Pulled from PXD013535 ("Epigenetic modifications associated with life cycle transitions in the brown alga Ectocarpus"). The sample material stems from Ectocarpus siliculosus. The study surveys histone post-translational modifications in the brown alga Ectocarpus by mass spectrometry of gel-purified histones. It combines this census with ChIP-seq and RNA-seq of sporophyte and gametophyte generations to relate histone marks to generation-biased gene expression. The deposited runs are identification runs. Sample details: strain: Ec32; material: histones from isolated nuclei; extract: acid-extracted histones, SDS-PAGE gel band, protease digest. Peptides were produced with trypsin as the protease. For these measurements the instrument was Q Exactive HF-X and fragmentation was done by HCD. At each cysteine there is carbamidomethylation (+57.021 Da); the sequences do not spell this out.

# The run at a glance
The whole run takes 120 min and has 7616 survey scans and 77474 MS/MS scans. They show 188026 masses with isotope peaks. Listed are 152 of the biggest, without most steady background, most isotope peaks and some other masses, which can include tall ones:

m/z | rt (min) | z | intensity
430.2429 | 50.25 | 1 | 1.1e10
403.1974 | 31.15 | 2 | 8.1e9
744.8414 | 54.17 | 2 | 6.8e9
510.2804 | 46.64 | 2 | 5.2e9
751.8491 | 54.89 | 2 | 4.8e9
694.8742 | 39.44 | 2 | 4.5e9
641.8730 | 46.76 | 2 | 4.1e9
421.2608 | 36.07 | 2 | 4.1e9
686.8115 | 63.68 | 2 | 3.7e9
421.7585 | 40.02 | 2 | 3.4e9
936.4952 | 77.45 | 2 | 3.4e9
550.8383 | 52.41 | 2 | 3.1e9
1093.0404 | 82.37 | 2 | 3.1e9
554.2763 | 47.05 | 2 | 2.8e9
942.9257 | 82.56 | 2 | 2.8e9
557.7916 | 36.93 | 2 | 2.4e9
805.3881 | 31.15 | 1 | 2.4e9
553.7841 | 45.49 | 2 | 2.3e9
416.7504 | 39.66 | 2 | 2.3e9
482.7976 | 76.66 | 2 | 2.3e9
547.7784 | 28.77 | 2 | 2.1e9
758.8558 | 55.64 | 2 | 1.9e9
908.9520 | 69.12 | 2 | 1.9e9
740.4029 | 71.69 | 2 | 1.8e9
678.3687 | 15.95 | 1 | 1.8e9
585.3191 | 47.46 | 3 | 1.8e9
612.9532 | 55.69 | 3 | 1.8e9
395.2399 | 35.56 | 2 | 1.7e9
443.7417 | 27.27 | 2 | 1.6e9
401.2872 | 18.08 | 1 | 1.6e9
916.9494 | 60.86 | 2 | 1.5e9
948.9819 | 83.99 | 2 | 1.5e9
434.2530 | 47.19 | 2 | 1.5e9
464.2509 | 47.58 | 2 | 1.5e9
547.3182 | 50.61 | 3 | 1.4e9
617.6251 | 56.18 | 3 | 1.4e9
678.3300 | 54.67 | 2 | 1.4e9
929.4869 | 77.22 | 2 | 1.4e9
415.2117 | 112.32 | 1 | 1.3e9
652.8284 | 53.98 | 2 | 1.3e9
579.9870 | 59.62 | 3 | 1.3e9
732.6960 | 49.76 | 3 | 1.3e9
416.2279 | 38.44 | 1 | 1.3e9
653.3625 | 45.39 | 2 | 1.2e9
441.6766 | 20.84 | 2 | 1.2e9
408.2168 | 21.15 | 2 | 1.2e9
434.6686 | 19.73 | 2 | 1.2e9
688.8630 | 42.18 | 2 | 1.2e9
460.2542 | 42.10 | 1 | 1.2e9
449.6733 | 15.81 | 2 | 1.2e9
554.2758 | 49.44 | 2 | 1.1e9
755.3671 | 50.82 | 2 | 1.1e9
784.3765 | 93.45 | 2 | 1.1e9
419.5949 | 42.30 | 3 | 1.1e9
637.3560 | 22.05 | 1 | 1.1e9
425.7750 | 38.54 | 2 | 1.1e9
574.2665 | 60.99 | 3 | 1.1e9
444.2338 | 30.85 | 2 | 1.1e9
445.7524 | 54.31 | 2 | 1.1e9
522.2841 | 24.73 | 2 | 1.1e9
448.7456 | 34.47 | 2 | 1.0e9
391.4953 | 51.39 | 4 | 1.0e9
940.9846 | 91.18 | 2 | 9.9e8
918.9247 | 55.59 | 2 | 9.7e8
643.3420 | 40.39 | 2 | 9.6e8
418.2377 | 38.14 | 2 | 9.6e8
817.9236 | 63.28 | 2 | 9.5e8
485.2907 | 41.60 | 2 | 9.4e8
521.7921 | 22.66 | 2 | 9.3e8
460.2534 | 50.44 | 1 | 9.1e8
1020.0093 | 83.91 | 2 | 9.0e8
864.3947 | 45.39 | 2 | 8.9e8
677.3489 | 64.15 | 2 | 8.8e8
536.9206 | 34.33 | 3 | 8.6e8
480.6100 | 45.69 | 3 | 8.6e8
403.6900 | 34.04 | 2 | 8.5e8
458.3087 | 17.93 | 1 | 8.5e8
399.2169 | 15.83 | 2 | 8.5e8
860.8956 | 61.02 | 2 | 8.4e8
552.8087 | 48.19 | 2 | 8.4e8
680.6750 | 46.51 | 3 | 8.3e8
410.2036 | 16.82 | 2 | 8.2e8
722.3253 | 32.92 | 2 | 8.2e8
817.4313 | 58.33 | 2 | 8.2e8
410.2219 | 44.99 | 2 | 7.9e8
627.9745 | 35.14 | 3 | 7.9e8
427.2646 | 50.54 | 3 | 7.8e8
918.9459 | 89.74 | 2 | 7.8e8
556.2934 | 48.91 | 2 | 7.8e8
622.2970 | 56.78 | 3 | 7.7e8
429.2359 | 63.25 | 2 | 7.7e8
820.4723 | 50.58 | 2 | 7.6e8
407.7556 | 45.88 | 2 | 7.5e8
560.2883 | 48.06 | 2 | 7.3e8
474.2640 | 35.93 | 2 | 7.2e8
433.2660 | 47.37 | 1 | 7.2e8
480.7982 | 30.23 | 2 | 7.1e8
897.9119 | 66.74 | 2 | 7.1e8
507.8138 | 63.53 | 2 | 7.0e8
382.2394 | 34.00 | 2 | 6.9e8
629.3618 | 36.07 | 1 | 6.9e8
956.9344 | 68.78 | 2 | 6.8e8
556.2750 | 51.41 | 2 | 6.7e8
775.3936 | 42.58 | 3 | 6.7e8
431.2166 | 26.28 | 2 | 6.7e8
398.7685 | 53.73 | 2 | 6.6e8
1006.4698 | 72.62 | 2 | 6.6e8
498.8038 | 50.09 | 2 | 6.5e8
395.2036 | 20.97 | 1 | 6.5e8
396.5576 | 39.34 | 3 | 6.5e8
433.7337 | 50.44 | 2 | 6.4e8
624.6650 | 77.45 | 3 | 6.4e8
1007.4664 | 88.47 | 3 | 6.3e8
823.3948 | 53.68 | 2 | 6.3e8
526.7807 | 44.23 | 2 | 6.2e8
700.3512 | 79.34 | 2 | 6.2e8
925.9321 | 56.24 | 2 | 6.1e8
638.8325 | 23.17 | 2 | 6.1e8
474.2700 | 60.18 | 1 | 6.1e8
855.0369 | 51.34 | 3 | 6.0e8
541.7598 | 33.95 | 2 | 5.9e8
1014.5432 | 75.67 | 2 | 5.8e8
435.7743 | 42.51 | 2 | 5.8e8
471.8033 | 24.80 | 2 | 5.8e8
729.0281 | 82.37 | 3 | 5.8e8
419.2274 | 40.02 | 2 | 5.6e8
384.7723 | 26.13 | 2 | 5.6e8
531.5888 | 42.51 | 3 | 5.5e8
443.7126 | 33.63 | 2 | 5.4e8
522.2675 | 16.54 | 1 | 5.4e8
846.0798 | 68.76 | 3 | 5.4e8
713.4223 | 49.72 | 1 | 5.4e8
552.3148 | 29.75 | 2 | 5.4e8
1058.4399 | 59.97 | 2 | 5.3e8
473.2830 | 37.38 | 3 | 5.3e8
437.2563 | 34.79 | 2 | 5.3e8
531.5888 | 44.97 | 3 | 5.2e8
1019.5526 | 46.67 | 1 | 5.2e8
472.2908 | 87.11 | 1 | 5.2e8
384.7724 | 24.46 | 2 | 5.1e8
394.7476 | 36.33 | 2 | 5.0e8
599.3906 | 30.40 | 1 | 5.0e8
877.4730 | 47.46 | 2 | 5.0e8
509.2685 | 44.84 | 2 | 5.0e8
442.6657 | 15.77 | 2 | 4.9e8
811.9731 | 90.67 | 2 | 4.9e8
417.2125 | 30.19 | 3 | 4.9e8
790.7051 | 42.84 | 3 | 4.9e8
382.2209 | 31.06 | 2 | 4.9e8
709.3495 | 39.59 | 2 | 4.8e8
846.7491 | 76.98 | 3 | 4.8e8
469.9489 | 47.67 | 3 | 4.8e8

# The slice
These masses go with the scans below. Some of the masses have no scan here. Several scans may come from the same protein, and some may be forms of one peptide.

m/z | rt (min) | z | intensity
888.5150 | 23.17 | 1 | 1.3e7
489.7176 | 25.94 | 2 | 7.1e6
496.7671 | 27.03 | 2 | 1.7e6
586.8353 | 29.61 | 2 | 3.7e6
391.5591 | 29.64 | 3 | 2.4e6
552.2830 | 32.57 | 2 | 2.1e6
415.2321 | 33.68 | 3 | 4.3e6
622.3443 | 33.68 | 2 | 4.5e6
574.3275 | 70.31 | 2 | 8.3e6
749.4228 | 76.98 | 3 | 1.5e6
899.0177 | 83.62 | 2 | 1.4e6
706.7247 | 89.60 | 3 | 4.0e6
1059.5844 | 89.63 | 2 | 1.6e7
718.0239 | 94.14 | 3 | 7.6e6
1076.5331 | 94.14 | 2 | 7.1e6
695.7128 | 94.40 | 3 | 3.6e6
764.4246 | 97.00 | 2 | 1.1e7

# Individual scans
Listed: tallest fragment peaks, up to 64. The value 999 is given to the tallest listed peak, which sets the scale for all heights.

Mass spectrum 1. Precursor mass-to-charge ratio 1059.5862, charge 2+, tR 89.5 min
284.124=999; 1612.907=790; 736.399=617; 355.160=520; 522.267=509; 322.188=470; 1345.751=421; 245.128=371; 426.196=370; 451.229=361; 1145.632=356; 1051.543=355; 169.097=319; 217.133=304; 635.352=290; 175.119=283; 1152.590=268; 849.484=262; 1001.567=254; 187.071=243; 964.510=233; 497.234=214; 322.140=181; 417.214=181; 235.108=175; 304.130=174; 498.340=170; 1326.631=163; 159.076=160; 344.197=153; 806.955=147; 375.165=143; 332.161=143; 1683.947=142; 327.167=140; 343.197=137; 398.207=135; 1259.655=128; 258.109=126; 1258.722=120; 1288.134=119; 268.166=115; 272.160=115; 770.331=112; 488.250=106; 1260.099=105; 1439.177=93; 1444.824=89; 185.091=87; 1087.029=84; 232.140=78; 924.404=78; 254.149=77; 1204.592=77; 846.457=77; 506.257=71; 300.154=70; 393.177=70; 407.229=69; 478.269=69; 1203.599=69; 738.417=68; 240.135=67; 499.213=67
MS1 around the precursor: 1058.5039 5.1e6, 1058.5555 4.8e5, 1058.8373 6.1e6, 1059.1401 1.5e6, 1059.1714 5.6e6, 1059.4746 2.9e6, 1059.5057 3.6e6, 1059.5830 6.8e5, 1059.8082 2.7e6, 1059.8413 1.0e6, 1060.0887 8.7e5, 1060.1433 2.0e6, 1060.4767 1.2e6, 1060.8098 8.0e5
Peptide matches:
#1 YASIAPAVSLSGPTSFAPLIR: 99%
From: U-box domain-containing protein (Esi_0002_0265, D7FQB4)
Fragment assignments: 175.119 [y1], 235.108 [b2], 240.135 [APA internal], 254.149 [ASI-H2O internal], 268.166 [PAV internal], 272.160 [ASI internal], 304.130 [b3-H2O], 322.140 [b3], 343.197 [ASIA internal], 417.214 [b4-H2O], 478.269 [a5], 488.250 [b5-H2O], 498.340 [y4], 506.257 [b5], 806.955 [y16^2+], 1001.567 [y9], 1145.632 [y11], 1258.722 [y12], 1345.751 [y13], 1444.824 [y14], 1612.907 [y16], 1683.947 [y17]

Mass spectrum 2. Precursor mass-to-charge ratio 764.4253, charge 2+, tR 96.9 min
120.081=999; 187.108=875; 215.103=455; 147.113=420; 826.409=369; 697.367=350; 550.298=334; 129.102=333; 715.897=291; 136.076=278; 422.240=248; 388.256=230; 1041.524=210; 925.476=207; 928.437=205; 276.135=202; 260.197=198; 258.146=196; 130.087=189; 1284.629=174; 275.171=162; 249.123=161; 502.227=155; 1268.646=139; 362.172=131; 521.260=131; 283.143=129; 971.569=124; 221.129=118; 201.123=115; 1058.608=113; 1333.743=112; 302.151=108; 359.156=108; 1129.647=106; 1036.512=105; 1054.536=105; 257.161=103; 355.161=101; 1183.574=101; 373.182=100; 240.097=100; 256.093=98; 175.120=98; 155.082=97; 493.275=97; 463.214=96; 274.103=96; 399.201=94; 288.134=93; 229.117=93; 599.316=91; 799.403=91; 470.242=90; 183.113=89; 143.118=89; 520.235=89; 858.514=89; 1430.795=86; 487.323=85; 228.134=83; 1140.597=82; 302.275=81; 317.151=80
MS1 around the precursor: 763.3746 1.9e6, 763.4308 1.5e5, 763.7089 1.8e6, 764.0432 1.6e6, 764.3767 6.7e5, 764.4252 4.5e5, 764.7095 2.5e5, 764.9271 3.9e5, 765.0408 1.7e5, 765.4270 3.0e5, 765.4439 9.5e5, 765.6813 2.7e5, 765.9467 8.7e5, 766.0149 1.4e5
Peptide matches:
#1 PPGFASLEELVGALK: 99%
From: U-box domain-containing protein (Esi_0002_0265, D7FQB4)
Fragment assignments: 120.081 [immonium F], 129.102 [y1-H2O], 130.087 [y1-NH3], 147.113 [y1], 228.134 [VGA internal], 260.197 [y2], 276.135 [GFA internal], 302.151 [PGF internal], 388.256 [y4], 399.201 [b4], 470.242 [b5], 487.323 [y5], 715.897 [y14^2+], 799.403 [b8], 928.437 [b9], 971.569 [y9], 1041.524 [b10], 1058.608 [y10], 1129.647 [y11], 1140.597 [b11], 1268.646 [b13], 1333.743 [y13], 1430.795 [y14]

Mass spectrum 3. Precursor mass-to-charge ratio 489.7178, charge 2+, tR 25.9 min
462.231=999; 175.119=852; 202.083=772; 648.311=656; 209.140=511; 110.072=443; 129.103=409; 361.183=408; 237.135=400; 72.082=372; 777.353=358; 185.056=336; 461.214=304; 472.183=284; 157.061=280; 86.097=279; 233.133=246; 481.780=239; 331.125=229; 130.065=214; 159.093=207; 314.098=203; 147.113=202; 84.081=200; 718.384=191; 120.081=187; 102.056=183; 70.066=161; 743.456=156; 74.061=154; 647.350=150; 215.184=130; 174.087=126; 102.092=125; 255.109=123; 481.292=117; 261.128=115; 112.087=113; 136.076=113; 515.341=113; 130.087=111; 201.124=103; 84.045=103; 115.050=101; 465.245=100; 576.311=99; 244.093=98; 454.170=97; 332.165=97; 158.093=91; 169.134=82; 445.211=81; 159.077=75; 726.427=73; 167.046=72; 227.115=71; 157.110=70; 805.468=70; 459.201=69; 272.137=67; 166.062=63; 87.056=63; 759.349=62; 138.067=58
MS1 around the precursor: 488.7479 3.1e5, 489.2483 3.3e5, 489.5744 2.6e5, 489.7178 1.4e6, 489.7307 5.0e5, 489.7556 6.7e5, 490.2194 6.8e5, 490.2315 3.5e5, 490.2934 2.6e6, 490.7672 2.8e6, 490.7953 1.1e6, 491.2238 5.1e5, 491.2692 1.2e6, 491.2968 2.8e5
Peptide matches:
#1 SNEWTGER: 99%
From: U-box domain-containing protein (Esi_0002_0265, D7FQB4)
Fragment assignments: 74.061 [immonium T], 84.045 [immonium E-H2O], 87.056 [immonium N], 102.056 [immonium E], 112.087 [immonium R-NH3], 157.110 [y1-H2O], 158.093 [y1-NH3], 159.093 [immonium W], 174.087 [a2], 175.119 [y1], 185.056 [b2-NH3], 202.083 [b2], 314.098 [b3-NH3], 331.125 [b3], 361.183 [y3], 462.231 [y4], 648.311 [y5], 759.349 [y6-H2O], 777.353 [y6]

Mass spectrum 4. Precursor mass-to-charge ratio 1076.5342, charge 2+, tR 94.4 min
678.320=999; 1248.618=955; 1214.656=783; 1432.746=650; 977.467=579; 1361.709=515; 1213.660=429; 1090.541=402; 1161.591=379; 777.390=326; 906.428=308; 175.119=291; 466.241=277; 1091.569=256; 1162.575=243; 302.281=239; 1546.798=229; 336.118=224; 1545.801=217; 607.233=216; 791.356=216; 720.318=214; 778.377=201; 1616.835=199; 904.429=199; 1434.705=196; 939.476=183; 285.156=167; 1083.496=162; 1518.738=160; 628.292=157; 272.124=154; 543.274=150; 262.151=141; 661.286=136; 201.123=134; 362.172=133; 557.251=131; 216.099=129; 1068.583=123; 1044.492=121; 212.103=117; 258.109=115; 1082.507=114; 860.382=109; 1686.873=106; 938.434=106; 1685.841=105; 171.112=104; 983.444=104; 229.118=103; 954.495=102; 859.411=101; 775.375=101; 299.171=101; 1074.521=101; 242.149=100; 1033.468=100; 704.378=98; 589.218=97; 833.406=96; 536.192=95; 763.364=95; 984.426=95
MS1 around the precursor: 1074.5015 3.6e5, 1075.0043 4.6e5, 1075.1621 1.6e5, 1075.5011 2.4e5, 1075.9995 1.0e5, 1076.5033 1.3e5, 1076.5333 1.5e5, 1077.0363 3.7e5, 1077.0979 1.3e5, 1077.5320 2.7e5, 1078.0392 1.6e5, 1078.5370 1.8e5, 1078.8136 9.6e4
Peptide matches:
#1 YGDAEALALSALAEVPDQYR: 99%
From: U-box domain-containing protein (Esi_0002_0265, D7FQB4)
Fragment assignments: 175.119 [y1], 201.123 [LS internal], 229.118 [EV internal], 272.124 [AEA internal], 336.118 [b3], 466.241 [y3], 536.192 [b5], 589.218 [b6-H2O], 607.233 [b6], 661.286 [y5-NH3], 678.320 [y5], 720.318 [b7], 763.364 [a8], 777.390 [y6], 791.356 [b8], 904.429 [b9], 906.428 [y7], 977.467 [y8], 1044.492 [b11-H2O], 1090.541 [y9], 1161.591 [y10], 1248.618 [y11], 1361.709 [y12], 1432.746 [y13], 1545.801 [y14], 1546.798 [y14 isotope], 1616.835 [y15]

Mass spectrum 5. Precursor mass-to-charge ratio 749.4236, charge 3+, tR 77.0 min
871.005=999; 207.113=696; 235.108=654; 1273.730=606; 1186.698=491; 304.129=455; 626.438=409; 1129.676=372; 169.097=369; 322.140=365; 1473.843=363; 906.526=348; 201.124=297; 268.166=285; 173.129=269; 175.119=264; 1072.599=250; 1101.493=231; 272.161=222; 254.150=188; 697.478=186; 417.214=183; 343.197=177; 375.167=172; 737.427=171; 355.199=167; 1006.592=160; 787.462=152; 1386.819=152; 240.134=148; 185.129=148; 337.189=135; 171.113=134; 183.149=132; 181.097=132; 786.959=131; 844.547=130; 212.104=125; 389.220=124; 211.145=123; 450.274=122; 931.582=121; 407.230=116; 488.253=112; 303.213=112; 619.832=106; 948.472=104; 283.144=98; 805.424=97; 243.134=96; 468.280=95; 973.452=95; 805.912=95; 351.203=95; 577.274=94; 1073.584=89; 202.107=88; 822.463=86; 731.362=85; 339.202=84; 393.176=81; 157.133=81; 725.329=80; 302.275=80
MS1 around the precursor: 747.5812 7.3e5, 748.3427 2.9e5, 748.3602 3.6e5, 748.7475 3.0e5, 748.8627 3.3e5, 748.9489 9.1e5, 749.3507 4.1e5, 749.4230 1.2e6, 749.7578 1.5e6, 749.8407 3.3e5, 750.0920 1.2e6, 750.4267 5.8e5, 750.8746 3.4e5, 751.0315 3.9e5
Relative to scan 1, this peptide measures about 128.09 Da heavier. Recurring here: scan 1's b2 and b3. Shifted by that mass: scan 1's y1 to 303.213 (y2 here), y4 to 626.438 (y5 here), y9 to 1129.676 (y10 here), y11 to 1273.730 (y12 here), y12 to 1386.819 (y13 here).
Peptide matches:
#1 YASIAPAVSLSGPTSFAPLIRK: 99%
From: U-box domain-containing protein (Esi_0002_0265, D7FQB4)
Fragment assignments: 157.133 [IA-CO internal], 169.097 [AP internal], 171.113 [AV internal], 173.129 [SI-CO internal], 183.149 [PL-CO internal], 185.129 [IA internal], 201.124 [SI internal], 207.113 [a2], 211.145 [PL internal], 235.108 [b2], 240.134 [APA internal], 254.150 [ASI-H2O internal], 268.166 [PAV internal], 272.161 [ASI internal], 303.213 [y2], 304.129 [b3-H2O], 322.140 [b3], 339.202 [APAV internal], 343.197 [ASIA internal], 355.199 [PAVS internal], 417.214 [b4-H2O], 468.280 [PAVSL internal], 488.253 [b5-H2O], 626.438 [y5], 697.478 [y6], 737.427 [y14^2+], 786.959 [y15^2+], 787.462 [y15^2+ isotope], 844.547 [y7], 871.005 [y17^2+], 906.526 [y18^2+], 931.582 [y8], 1006.592 [y20^2+], 1129.676 [y10], 1186.698 [y11], 1273.730 [y12], 1386.819 [y13], 1473.843 [y14]

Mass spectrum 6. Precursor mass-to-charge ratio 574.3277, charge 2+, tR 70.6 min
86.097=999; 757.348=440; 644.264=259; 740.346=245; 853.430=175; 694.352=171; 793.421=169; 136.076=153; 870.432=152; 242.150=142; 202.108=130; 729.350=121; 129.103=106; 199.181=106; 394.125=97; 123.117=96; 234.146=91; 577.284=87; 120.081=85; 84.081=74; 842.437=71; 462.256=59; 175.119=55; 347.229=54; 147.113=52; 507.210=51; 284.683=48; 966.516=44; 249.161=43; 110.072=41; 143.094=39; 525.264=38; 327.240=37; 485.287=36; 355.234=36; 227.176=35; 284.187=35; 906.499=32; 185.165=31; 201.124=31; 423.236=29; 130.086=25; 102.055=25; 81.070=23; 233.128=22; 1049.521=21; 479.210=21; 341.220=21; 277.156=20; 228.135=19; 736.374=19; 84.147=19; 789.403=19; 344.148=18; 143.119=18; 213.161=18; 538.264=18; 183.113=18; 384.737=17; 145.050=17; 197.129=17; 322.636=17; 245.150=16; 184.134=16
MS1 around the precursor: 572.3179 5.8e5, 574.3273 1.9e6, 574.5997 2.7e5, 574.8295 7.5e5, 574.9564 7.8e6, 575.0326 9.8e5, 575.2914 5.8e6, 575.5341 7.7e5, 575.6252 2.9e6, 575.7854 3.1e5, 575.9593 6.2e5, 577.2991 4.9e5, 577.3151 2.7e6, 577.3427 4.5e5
Peptide matches:
#1 AGLIVGVDFTR: 99%
From: U-box domain-containing protein (Esi_0002_0265, D7FQB4)
Fragment assignments: 86.097 [immonium L/I], 120.081 [immonium F], 175.119 [y1], 242.150 [b3], 327.240 [a4], 355.234 [b4], 423.236 [y3], 538.264 [y4], 694.352 [y6], 793.421 [y7], 906.499 [y8]

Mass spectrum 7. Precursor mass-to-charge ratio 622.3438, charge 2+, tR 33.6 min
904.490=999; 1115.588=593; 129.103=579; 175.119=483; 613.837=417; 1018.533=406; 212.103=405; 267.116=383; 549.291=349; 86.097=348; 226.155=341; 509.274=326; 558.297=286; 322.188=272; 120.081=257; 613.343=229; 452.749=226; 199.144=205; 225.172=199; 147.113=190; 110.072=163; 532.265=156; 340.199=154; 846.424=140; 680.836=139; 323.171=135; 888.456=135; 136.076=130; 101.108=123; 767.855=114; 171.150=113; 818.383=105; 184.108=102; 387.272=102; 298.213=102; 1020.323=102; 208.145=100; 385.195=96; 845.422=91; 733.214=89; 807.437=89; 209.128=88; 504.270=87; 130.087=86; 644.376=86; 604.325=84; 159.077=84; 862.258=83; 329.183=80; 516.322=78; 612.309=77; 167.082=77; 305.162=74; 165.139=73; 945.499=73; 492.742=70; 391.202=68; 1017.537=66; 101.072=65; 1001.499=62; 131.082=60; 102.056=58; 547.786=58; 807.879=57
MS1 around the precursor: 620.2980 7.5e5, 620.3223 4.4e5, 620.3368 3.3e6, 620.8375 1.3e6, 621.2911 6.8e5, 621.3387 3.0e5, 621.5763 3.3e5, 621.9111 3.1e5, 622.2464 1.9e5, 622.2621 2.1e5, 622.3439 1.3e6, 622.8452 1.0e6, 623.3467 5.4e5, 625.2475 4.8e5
Peptide matches:
#1 KPNPYQEVLR: 99%
From: U-box domain-containing protein (Esi_0002_0265, D7FQB4)
Fragment assignments: 86.097 [immonium L/I], 101.072 [immonium Q], 101.108 [a1], 102.056 [immonium E], 136.076 [immonium Y], 175.119 [y1], 184.108 [PN-CO internal], 208.145 [b2-H2O], 209.128 [b2-NH3], 212.103 [PN internal], 226.155 [b2], 322.188 [b3-H2O], 323.171 [b3-NH3], 340.199 [b3], 387.272 [y3], 452.749 [y7^2+], 549.291 [y9-H2O^2+], 558.297 [y9^2+], 613.343 [precursor-H2O^2+], 613.837 [precursor-NH3^2+], 644.376 [y5], 807.437 [y6], 904.490 [y7], 1001.499 [y8-NH3], 1018.533 [y8], 1115.588 [y9]

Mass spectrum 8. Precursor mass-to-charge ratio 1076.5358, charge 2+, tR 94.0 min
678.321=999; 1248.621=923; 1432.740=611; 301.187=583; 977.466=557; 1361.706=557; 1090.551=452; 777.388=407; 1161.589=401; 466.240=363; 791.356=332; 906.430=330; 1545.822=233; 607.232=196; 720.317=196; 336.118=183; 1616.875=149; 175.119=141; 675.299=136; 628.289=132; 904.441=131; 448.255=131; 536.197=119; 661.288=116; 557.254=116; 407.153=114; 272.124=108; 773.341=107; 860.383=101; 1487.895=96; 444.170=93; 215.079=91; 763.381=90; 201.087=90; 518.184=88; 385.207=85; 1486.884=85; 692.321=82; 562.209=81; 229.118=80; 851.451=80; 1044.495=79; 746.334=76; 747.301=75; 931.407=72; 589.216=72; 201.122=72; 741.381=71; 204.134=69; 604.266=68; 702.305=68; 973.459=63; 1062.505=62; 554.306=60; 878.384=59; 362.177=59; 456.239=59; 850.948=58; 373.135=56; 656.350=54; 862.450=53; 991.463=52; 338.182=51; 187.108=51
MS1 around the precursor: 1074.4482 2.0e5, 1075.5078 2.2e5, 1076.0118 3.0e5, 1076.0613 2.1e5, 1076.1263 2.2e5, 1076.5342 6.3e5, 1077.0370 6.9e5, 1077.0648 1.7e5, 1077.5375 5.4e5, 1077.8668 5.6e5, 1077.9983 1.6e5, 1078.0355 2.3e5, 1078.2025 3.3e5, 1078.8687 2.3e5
The same precursor as scan 4 and at about the same time. The peaks in common include scan 4's y7, y8, y9, y10, y11, y12, y13 and y14.
Peptide matches:
#1 YGDAEALALSALAEVPDQYR: 99%
From: U-box domain-containing protein (Esi_0002_0265, D7FQB4)
Fragment assignments: 175.119 [y1], 201.087 [AE internal], 201.122 [LS internal], 229.118 [EV internal], 272.124 [AEA internal], 336.118 [b3], 338.182 [y2], 373.135 [GDAE internal], 385.207 [AEAL internal], 407.153 [b4], 466.240 [y3], 518.184 [b5-H2O], 536.197 [b5], 607.232 [b6], 661.288 [y5-NH3], 678.321 [y5], 692.321 [a7], 702.305 [b7-H2O], 720.317 [b7], 773.341 [b8-H2O], 777.388 [y6], 791.356 [b8], 904.441 [b9], 906.430 [y7], 973.459 [b10-H2O], 977.466 [y8], 991.463 [b10], 1044.495 [b11-H2O], 1062.505 [b11], 1090.551 [y9], 1161.589 [y10], 1248.621 [y11], 1361.706 [y12], 1432.740 [y13], 1545.822 [y14], 1616.875 [y15]

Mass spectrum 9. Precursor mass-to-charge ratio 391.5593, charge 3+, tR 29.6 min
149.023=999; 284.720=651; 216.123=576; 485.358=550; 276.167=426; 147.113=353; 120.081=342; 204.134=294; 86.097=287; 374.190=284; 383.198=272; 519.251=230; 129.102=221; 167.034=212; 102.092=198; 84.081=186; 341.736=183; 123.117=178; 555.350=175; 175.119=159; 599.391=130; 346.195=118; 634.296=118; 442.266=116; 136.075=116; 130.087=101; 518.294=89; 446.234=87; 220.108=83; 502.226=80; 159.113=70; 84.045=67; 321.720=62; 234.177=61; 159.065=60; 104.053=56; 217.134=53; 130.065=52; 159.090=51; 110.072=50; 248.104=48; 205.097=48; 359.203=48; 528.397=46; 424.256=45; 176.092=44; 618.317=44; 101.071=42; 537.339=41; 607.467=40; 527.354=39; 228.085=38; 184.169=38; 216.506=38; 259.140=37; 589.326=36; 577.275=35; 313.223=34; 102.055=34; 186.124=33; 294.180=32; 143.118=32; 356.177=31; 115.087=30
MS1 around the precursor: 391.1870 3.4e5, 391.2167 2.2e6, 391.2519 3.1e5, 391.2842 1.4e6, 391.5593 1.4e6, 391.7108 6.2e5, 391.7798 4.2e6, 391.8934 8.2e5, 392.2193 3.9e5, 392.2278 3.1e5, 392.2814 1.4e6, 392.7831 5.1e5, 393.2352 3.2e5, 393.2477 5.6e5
Peptide matches:
#1 KAIEIVQDTR: 99%
From: U-box domain-containing protein (Esi_0002_0265, D7FQB4)
Fragment assignments: 84.045 [immonium E-H2O], 84.081 [immonium K-NH3], 86.097 [immonium L/I], 101.071 [immonium Q], 102.055 [immonium E], 175.119 [y1], 259.140 [y2-NH3], 276.167 [y2], 313.223 [b3], 424.256 [b4-H2O], 442.266 [b4], 502.226 [y4-NH3], 519.251 [y4], 527.354 [a5], 537.339 [b5-H2O], 555.350 [b5], 618.317 [y5]

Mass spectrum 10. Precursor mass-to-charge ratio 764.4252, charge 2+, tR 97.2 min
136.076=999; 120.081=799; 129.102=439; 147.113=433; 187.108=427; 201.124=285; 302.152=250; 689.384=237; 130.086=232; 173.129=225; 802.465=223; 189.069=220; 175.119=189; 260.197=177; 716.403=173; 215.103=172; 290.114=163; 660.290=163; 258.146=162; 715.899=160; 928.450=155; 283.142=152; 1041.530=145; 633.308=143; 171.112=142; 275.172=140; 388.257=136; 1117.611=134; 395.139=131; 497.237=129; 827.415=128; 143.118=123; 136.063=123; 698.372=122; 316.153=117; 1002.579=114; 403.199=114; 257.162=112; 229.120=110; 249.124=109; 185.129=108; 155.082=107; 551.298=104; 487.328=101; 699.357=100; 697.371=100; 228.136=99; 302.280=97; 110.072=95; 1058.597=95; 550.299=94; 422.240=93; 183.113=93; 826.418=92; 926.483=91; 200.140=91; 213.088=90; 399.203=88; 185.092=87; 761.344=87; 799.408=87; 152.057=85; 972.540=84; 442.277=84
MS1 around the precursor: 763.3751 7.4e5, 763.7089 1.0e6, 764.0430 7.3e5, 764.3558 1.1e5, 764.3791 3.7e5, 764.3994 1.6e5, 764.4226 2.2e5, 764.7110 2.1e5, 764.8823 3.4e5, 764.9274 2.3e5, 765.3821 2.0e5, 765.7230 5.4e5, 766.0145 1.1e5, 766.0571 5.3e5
Same precursor as scan 2 and at about the same time. Shared peaks include that scan's b9, b10, y1, y2, y4, y5, y10 and y14^2+.
Peptide matches:
#1 PPGFASLEELVGALK: 99%
From: U-box domain-containing protein (Esi_0002_0265, D7FQB4)
Fragment assignments: 120.081 [immonium F], 129.102 [y1-H2O], 130.086 [y1-NH3], 147.113 [y1], 228.136 [VGA internal], 260.197 [y2], 302.152 [PGF internal], 388.257 [y4], 399.203 [b4], 487.328 [y5], 715.899 [y14^2+], 716.403 [y14^2+ isotope], 799.408 [b8], 928.450 [b9], 1041.530 [b10], 1058.597 [y10]

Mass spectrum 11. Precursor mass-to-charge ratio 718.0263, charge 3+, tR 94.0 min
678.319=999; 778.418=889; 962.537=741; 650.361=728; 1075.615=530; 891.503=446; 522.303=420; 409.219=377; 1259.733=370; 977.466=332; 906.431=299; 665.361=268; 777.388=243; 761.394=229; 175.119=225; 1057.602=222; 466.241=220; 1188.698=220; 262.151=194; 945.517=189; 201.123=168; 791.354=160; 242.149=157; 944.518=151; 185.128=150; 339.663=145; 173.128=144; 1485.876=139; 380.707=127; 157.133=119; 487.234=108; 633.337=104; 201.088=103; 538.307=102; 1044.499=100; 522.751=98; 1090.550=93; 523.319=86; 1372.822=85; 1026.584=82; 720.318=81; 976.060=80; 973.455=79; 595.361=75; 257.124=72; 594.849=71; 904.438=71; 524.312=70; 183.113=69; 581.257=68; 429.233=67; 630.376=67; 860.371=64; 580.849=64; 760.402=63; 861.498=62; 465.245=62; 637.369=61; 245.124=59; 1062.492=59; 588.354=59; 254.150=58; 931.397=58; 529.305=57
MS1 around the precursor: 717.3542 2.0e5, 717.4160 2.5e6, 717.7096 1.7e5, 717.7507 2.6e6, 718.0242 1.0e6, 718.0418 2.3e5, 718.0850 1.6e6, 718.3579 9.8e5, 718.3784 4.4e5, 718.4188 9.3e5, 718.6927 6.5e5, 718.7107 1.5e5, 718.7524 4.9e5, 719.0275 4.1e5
Same neutral mass as scan 8, in a different charge state and at about the same time. Recurring here: that scan's b9, y1, y3, y5, y6, y7, y8 and y9.
Peptide matches:
#1 YGDAEALALSALAEVPDQYR: 99%
From: U-box domain-containing protein (Esi_0002_0265, D7FQB4)
Fragment assignments: 175.119 [y1], 339.663 [y5^2+], 466.241 [y3], 678.319 [y5], 720.318 [b7], 777.388 [y6], 791.354 [b8], 904.438 [b9], 906.431 [y7], 973.455 [b10-H2O], 977.466 [y8], 1044.499 [b11-H2O], 1090.550 [y9]
Looks chimeric with: VTDIVHPVTILALQQIFSR/3 at m/z 717.42, with 201.123 [b2], 262.151 [y2], 409.219 [y3], 429.233 [b4], 522.303 [y4], 650.361 [y5], 665.361 [b6], 778.418 [y6], 891.503 [y7], 962.537 [y8], 1075.615 [b10], 1188.698 [b11], 1259.733 [b12], 1372.822 [b13], 1485.876 [y13]

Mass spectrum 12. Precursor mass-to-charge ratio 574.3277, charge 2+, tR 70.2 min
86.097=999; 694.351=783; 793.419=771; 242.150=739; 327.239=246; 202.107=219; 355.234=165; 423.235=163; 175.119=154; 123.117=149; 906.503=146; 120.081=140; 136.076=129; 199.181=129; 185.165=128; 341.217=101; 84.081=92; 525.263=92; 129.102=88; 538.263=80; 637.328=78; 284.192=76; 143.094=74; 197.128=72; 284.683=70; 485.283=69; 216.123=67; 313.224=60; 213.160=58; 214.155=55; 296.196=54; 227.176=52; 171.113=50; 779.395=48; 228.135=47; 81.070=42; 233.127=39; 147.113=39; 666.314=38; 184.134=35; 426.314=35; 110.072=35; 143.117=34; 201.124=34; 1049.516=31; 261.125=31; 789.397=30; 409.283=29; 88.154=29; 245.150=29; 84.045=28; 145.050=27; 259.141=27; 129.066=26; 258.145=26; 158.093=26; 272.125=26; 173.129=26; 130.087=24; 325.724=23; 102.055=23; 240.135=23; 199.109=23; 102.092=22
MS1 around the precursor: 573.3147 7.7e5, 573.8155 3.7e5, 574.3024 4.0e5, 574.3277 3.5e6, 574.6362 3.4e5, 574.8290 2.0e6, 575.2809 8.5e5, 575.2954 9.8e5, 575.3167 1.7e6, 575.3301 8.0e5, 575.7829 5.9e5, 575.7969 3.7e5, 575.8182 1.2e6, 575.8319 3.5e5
The same precursor as scan 6 and at about the same time. Recurring here: that scan's b3, b4, y1, y3, y4, y6, y7 and y8.
Peptide matches:
#1 AGLIVGVDFTR: 99%
From: U-box domain-containing protein (Esi_0002_0265, D7FQB4)
Fragment assignments: 86.097 [immonium L/I], 120.081 [immonium F], 129.066 [b2], 143.117 [GL-CO internal], 158.093 [y1-NH3], 171.113 [GL internal], 175.119 [y1], 185.165 [IV-CO internal], 199.181 [LI-CO internal], 213.160 [IV internal], 214.155 [a3], 227.176 [LI internal], 242.150 [b3], 259.141 [y2-NH3], 272.125 [GVD internal], 327.239 [a4], 355.234 [b4], 423.235 [y3], 538.263 [y4], 637.328 [y5], 694.351 [y6], 793.419 [y7], 906.503 [y8]

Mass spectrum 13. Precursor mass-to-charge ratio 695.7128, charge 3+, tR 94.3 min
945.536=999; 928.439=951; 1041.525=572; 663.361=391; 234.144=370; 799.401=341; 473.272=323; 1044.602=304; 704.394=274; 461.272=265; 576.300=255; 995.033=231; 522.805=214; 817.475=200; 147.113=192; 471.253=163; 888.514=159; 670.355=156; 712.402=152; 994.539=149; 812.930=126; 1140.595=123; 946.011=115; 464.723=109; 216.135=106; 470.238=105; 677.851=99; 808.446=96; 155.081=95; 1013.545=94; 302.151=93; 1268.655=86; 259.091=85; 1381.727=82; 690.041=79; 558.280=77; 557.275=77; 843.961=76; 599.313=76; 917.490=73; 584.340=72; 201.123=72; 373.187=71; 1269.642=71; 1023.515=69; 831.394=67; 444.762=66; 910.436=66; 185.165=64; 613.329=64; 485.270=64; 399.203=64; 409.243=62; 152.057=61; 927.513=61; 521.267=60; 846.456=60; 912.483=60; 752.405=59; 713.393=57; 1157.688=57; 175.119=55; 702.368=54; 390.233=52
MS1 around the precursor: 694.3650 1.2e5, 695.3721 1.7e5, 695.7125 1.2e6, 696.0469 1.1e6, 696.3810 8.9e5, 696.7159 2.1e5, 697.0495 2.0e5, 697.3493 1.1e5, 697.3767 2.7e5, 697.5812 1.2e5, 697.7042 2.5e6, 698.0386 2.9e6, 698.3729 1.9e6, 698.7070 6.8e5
Compared with scan 2, this peptide measures about 557.28 Da heavier. Shared peaks include scan 2's b4, b5, b8, b9, b10, b11, b13 and y1. Moved by the same mass, divided by the ion's charge: that scan's y2 to 817.475 (y8 here), y4 to 945.536 (y10 here), y5 to 1044.602 (y11 here), y14^2+ to 994.539 (y20^2+ here).
Peptide matches:
#1 PPGFASLEELVGALKDAGVSK: 99%
From: U-box domain-containing protein (Esi_0002_0265, D7FQB4)
Fragment assignments: 147.113 [y1], 155.081 [PG internal], 201.123 [SL internal], 216.135 [y2-H2O], 234.144 [y2], 259.091 [EE internal], 302.151 [PGF internal], 373.187 [PGFA internal], 390.233 [y4], 399.203 [b4], 409.243 [y8^2+], 444.762 [y9^2+], 461.272 [y5], 470.238 [b5], 473.272 [y10^2+], 522.805 [y11^2+], 557.275 [b6], 576.300 [y6], 663.361 [y20^3+], 670.355 [b7], 690.041 [precursor-NH3^3+], 704.394 [y7], 799.401 [b8], 808.446 [y16^2+], 812.930 [b16^2+], 817.475 [y8], 843.961 [y17^2+], 888.514 [y9], 910.436 [b9-H2O], 917.490 [y18^2+], 928.439 [b9], 945.536 [y10], 946.011 [y19^2+], 994.539 [y20^2+], 995.033 [y20^2+ isotope], 1023.515 [b10-H2O], 1041.525 [b10], 1044.602 [y11], 1140.595 [b11], 1157.688 [y12], 1268.655 [b13], 1381.727 [b14]

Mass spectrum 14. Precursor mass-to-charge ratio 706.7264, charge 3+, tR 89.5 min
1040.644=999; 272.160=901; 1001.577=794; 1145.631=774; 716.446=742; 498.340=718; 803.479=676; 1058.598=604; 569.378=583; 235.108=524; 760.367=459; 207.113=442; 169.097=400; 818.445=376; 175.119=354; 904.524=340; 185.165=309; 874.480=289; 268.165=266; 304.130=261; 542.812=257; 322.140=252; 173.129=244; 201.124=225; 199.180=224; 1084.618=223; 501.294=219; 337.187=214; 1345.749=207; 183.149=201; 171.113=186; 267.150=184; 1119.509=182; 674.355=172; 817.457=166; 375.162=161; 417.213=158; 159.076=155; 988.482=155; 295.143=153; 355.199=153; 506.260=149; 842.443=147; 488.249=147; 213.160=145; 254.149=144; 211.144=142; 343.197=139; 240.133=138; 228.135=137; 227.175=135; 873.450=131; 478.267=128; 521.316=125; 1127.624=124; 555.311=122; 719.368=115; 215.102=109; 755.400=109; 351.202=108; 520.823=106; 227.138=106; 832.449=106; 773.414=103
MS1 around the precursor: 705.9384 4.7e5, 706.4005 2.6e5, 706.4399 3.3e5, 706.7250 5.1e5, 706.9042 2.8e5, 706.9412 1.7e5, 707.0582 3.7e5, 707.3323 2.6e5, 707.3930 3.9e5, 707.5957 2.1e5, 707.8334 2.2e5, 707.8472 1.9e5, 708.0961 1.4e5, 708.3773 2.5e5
The same neutral mass as scan 1, at another charge and at about the same time. Recurring here: scan 1's b2, b3, b5, y1, y4, y9, y11 and y13.
Peptide matches:
#1 YASIAPAVSLSGPTSFAPLIR: 99%
From: U-box domain-containing protein (Esi_0002_0265, D7FQB4)
Fragment assignments: 159.076 [AS internal], 169.097 [AP internal], 171.113 [AV internal], 173.129 [SI-CO internal], 175.119 [y1], 183.149 [PL-CO internal], 199.180 [LI-CO internal], 201.124 [SI internal], 207.113 [a2], 211.144 [PL internal], 227.175 [LI internal], 235.108 [b2], 240.133 [APA internal], 254.149 [ASI-H2O internal], 268.165 [PAV internal], 272.160 [ASI internal], 304.130 [b3-H2O], 322.140 [b3], 343.197 [ASIA internal], 355.199 [PAVS internal], 417.213 [b4-H2O], 478.267 [a5], 488.249 [b5-H2O], 498.340 [y4], 501.294 [y9^2+], 506.260 [b5], 555.311 [PAVSLS internal], 569.378 [y5], 674.355 [b7], 716.446 [y6], 773.414 [b8], 803.479 [y7], 842.443 [b9-H2O], 904.524 [y8], 1001.577 [y9], 1058.598 [y10], 1127.624 [y11-H2O], 1145.631 [y11], 1345.749 [y13]

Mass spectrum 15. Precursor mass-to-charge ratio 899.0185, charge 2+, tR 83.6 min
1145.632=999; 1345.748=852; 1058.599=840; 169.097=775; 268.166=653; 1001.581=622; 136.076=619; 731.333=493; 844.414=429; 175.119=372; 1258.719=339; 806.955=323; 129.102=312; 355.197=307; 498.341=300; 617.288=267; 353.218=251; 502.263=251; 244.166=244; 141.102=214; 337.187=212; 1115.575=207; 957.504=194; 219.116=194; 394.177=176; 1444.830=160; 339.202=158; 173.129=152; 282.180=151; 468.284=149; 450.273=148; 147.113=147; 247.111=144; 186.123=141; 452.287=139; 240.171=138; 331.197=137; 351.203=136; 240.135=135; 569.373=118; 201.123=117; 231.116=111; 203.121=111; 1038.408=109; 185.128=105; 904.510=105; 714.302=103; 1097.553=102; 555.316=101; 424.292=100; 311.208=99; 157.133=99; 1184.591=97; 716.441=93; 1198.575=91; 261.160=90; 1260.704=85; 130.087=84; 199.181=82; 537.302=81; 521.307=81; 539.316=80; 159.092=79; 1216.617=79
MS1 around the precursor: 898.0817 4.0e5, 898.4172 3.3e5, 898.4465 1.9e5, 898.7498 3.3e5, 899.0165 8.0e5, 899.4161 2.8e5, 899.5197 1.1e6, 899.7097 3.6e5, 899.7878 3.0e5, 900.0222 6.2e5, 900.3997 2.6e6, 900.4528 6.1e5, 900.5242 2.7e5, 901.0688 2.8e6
Relative to scan 14, the neutral mass is about 321.13 Da lighter. Recurring here: that scan's y4, y5, y6, y8, y9, y10, y11 and y13. Shifted by that mass: that scan's b5 to 185.128 (b2 here), b7 to 353.218 (b4 here), b8 to 452.287 (b5 here).
Peptide matches:
#1 IAPAVSLSGPTSFAPLIR: 99%
From: U-box domain-containing protein (Esi_0002_0265, D7FQB4)
Fragment assignments: 141.102 [AP-CO internal], 157.133 [a2], 169.097 [AP internal], 173.129 [SL-CO internal], 175.119 [y1], 185.128 [b2], 201.123 [SL internal], 240.135 [APA internal], 268.166 [PAV internal], 282.180 [b3], 339.202 [APAV internal], 353.218 [b4], 355.197 [PAVS internal], 424.292 [a5], 452.287 [b5], 468.284 [PAVSL internal], 498.341 [y4], 521.307 [b6-H2O], 539.316 [b6], 555.316 [PAVSLS internal], 569.373 [y5], 716.441 [y6], 806.955 [y16^2+], 904.510 [y8], 1001.581 [y9], 1058.599 [y10], 1145.632 [y11], 1258.719 [y12], 1345.748 [y13], 1444.830 [y14]

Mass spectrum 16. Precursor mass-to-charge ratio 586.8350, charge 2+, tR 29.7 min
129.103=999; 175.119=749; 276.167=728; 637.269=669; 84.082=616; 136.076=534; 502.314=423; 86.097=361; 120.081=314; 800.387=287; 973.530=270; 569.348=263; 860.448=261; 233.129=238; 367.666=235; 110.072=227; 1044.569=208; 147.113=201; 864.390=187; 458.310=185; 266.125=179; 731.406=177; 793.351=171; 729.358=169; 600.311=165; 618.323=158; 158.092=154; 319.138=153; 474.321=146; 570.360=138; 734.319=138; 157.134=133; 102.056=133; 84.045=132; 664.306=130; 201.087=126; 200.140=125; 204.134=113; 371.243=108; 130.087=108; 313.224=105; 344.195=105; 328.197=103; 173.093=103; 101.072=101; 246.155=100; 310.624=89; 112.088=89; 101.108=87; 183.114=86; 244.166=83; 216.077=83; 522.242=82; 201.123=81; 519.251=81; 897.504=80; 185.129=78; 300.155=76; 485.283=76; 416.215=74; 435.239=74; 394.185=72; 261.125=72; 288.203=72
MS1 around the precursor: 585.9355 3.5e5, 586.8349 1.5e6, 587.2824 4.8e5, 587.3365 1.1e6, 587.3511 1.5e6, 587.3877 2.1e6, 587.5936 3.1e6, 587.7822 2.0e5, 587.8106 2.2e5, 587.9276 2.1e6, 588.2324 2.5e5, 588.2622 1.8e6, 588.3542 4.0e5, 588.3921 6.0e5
Same neutral mass as scan 9, at another charge and at about the same time. The peaks in common include scan 9's b3, y1, y2, y4 and y5.
Peptide matches:
#1 KAIEIVQDTR: 99%
From: U-box domain-containing protein (Esi_0002_0265, D7FQB4)
Fragment assignments: 84.045 [immonium E-H2O], 84.082 [immonium K-NH3], 86.097 [immonium L/I], 101.072 [immonium Q], 101.108 [a1], 102.056 [immonium E], 112.088 [immonium R-NH3], 158.092 [y1-NH3], 175.119 [y1], 183.114 [b2-NH3], 200.140 [b2], 276.167 [y2], 313.224 [b3], 519.251 [y4], 600.311 [y5-H2O], 618.323 [y5], 731.406 [y6], 860.448 [y7], 897.504 [b8], 973.530 [y8], 1044.569 [y9]
Looks chimeric with: HQQQDPYAENDLM[Oxidation]R/3 at m/z 587.59, with 266.125 [b2], 394.185 [b3], 435.239 [y3], 522.242 [b4], 637.269 [b5], 664.306 [y5], 734.319 [b6], 793.351 [y6], 864.390 [y7]

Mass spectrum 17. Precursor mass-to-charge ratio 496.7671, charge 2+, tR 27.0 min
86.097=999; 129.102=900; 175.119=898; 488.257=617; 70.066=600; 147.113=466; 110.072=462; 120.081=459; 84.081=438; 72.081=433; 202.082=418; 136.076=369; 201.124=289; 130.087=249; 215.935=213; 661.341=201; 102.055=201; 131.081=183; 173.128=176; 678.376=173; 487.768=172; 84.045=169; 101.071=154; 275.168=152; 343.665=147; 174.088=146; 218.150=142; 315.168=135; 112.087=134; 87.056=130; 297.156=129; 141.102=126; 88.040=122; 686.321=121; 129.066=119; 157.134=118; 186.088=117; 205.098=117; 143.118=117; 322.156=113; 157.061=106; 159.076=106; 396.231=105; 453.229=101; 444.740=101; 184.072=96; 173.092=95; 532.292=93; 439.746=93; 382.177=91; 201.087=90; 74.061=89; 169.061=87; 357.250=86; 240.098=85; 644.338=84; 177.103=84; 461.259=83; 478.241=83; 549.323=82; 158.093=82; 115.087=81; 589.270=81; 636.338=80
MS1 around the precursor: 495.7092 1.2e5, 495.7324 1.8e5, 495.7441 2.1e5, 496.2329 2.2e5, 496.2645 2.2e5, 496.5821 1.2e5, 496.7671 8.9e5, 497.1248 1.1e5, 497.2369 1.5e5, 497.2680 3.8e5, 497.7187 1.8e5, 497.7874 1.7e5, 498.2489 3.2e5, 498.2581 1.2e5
Peptide matches:
#1 NSIEAFRR: 80%
From: U-box domain-containing protein (Esi_0002_0265, D7FQB4), if the peptide is right
Fragment assignments: 84.045 [immonium E-H2O], 86.097 [immonium L/I], 87.056 [a1], 102.055 [immonium E], 112.087 [immonium R-NH3], 120.081 [immonium F], 158.093 [y1-NH3], 174.088 [a2], 175.119 [y1], 184.072 [b2-H2O], 202.082 [b2], 275.168 [y4^2+], 297.156 [b3-H2O], 315.168 [b3], 396.231 [y6^2+], 439.746 [y7^2+], 461.259 [y3-NH3], 487.768 [precursor-H2O^2+], 488.257 [precursor-NH3^2+], 532.292 [y4-NH3], 549.323 [y4], 661.341 [y5-NH3], 678.376 [y5]

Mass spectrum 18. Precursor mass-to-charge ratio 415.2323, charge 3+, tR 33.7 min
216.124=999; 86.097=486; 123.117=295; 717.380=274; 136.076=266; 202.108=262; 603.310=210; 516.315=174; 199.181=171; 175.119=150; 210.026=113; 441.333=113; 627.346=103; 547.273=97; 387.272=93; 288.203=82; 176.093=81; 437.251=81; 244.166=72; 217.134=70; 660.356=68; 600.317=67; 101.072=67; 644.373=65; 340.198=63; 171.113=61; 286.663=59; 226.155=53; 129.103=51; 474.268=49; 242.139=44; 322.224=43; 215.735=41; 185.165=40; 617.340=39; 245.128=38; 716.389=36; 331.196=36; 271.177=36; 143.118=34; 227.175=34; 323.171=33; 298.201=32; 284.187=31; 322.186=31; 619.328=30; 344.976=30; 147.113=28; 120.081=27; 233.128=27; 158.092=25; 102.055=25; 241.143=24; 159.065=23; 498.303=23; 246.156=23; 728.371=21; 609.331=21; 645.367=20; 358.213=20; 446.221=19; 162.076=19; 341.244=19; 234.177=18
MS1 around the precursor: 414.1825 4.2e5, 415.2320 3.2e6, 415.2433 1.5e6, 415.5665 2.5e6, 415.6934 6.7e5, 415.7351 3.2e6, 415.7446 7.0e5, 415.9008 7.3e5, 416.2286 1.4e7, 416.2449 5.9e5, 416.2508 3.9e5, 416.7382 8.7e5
The same neutral mass as scan 7, at another charge and at about the same time. Recurring here: that scan's b2, b3, y1, y3 and y5.
Peptide matches:
#1 KPNPYQEVLR: 99%
From: U-box domain-containing protein (Esi_0002_0265, D7FQB4)
Fragment assignments: 86.097 [immonium L/I], 101.072 [immonium Q], 102.055 [immonium E], 136.076 [immonium Y], 158.092 [y1-NH3], 175.119 [y1], 226.155 [b2], 271.177 [y2-NH3], 288.203 [y2], 322.186 [b3-H2O], 323.171 [b3-NH3], 340.198 [b3], 387.272 [y3], 437.251 [b4], 498.303 [y4-H2O], 516.315 [y4], 600.317 [b5], 627.346 [y5-NH3], 644.373 [y5], 728.371 [b6]

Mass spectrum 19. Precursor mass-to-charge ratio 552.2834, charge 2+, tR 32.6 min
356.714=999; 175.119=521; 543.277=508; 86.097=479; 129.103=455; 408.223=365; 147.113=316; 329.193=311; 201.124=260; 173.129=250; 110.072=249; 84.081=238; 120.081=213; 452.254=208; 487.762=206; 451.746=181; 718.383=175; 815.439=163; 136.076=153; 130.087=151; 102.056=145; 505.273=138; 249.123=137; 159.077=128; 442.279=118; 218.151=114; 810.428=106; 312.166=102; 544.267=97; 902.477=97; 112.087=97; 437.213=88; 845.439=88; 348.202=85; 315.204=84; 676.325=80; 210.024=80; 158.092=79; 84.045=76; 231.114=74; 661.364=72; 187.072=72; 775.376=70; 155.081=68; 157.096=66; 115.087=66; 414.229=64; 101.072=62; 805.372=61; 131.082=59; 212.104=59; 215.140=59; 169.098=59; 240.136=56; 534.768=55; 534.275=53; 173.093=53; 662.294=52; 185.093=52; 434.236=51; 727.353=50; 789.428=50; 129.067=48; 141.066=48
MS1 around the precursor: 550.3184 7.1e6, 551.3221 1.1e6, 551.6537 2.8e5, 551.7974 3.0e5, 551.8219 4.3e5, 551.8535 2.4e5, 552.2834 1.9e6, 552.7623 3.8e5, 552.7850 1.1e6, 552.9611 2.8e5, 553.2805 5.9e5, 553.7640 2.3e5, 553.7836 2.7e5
Peptide matches:
#1 EFDNRLPGR: 85%
From: U-box domain-containing protein (Esi_0002_0265, D7FQB4)
Fragment assignments: 84.045 [immonium E-H2O], 86.097 [immonium L/I], 102.056 [a1], 112.087 [immonium R-NH3], 120.081 [immonium F], 155.081 [PG internal], 158.092 [y1-NH3], 175.119 [y1], 249.123 [a2], 312.166 [y3-NH3], 329.193 [y3], 348.202 [y6-NH3^2+], 356.714 [y6^2+], 414.229 [y7^2+], 442.279 [y4], 487.762 [y8^2+], 543.277 [precursor-H2O^2+], 662.294 [b5], 775.376 [b6], 810.428 [y7-NH3]

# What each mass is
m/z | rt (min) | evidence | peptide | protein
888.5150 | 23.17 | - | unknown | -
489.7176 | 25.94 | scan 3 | SNEWTGER | U-box domain-containing protein (D7FQB4)
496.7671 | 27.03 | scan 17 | NSIEAFRR (uncertain) | U-box domain-containing protein (D7FQB4), if the peptide is right
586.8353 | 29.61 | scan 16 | KAIEIVQDTR | U-box domain-containing protein (D7FQB4)
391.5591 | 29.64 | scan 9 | KAIEIVQDTR | U-box domain-containing protein (D7FQB4)
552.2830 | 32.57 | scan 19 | EFDNRLPGR | U-box domain-containing protein (D7FQB4)
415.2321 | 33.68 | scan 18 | KPNPYQEVLR | U-box domain-containing protein (D7FQB4)
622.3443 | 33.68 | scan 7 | KPNPYQEVLR | U-box domain-containing protein (D7FQB4)
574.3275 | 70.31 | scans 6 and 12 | AGLIVGVDFTR | U-box domain-containing protein (D7FQB4)
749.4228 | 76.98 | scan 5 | YASIAPAVSLSGPTSFAPLIRK | U-box domain-containing protein (D7FQB4)
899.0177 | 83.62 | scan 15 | IAPAVSLSGPTSFAPLIR | U-box domain-containing protein (D7FQB4)
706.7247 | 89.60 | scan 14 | YASIAPAVSLSGPTSFAPLIR | U-box domain-containing protein (D7FQB4)
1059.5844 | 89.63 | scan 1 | YASIAPAVSLSGPTSFAPLIR | U-box domain-containing protein (D7FQB4)
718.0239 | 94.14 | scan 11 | YGDAEALALSALAEVPDQYR | U-box domain-containing protein (D7FQB4)
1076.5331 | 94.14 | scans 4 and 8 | YGDAEALALSALAEVPDQYR | U-box domain-containing protein (D7FQB4)
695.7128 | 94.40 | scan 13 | PPGFASLEELVGALKDAGVSK | U-box domain-containing protein (D7FQB4)
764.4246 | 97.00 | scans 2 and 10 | PPGFASLEELVGALK | U-box domain-containing protein (D7FQB4)

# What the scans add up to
- Scans 1, 2, 3, 4, 5, 6, 7, 8, 9, 10, 11, 12, 13, 14, 15, 16, 18 and 19: 11 peptides of U-box domain-containing protein (Esi_0002_0265, D7FQB4). These scans cover residues 74-113, 127-136, 186-216, 264-272 and 287-306 of its 440 residues. Scan 17 may belong here too.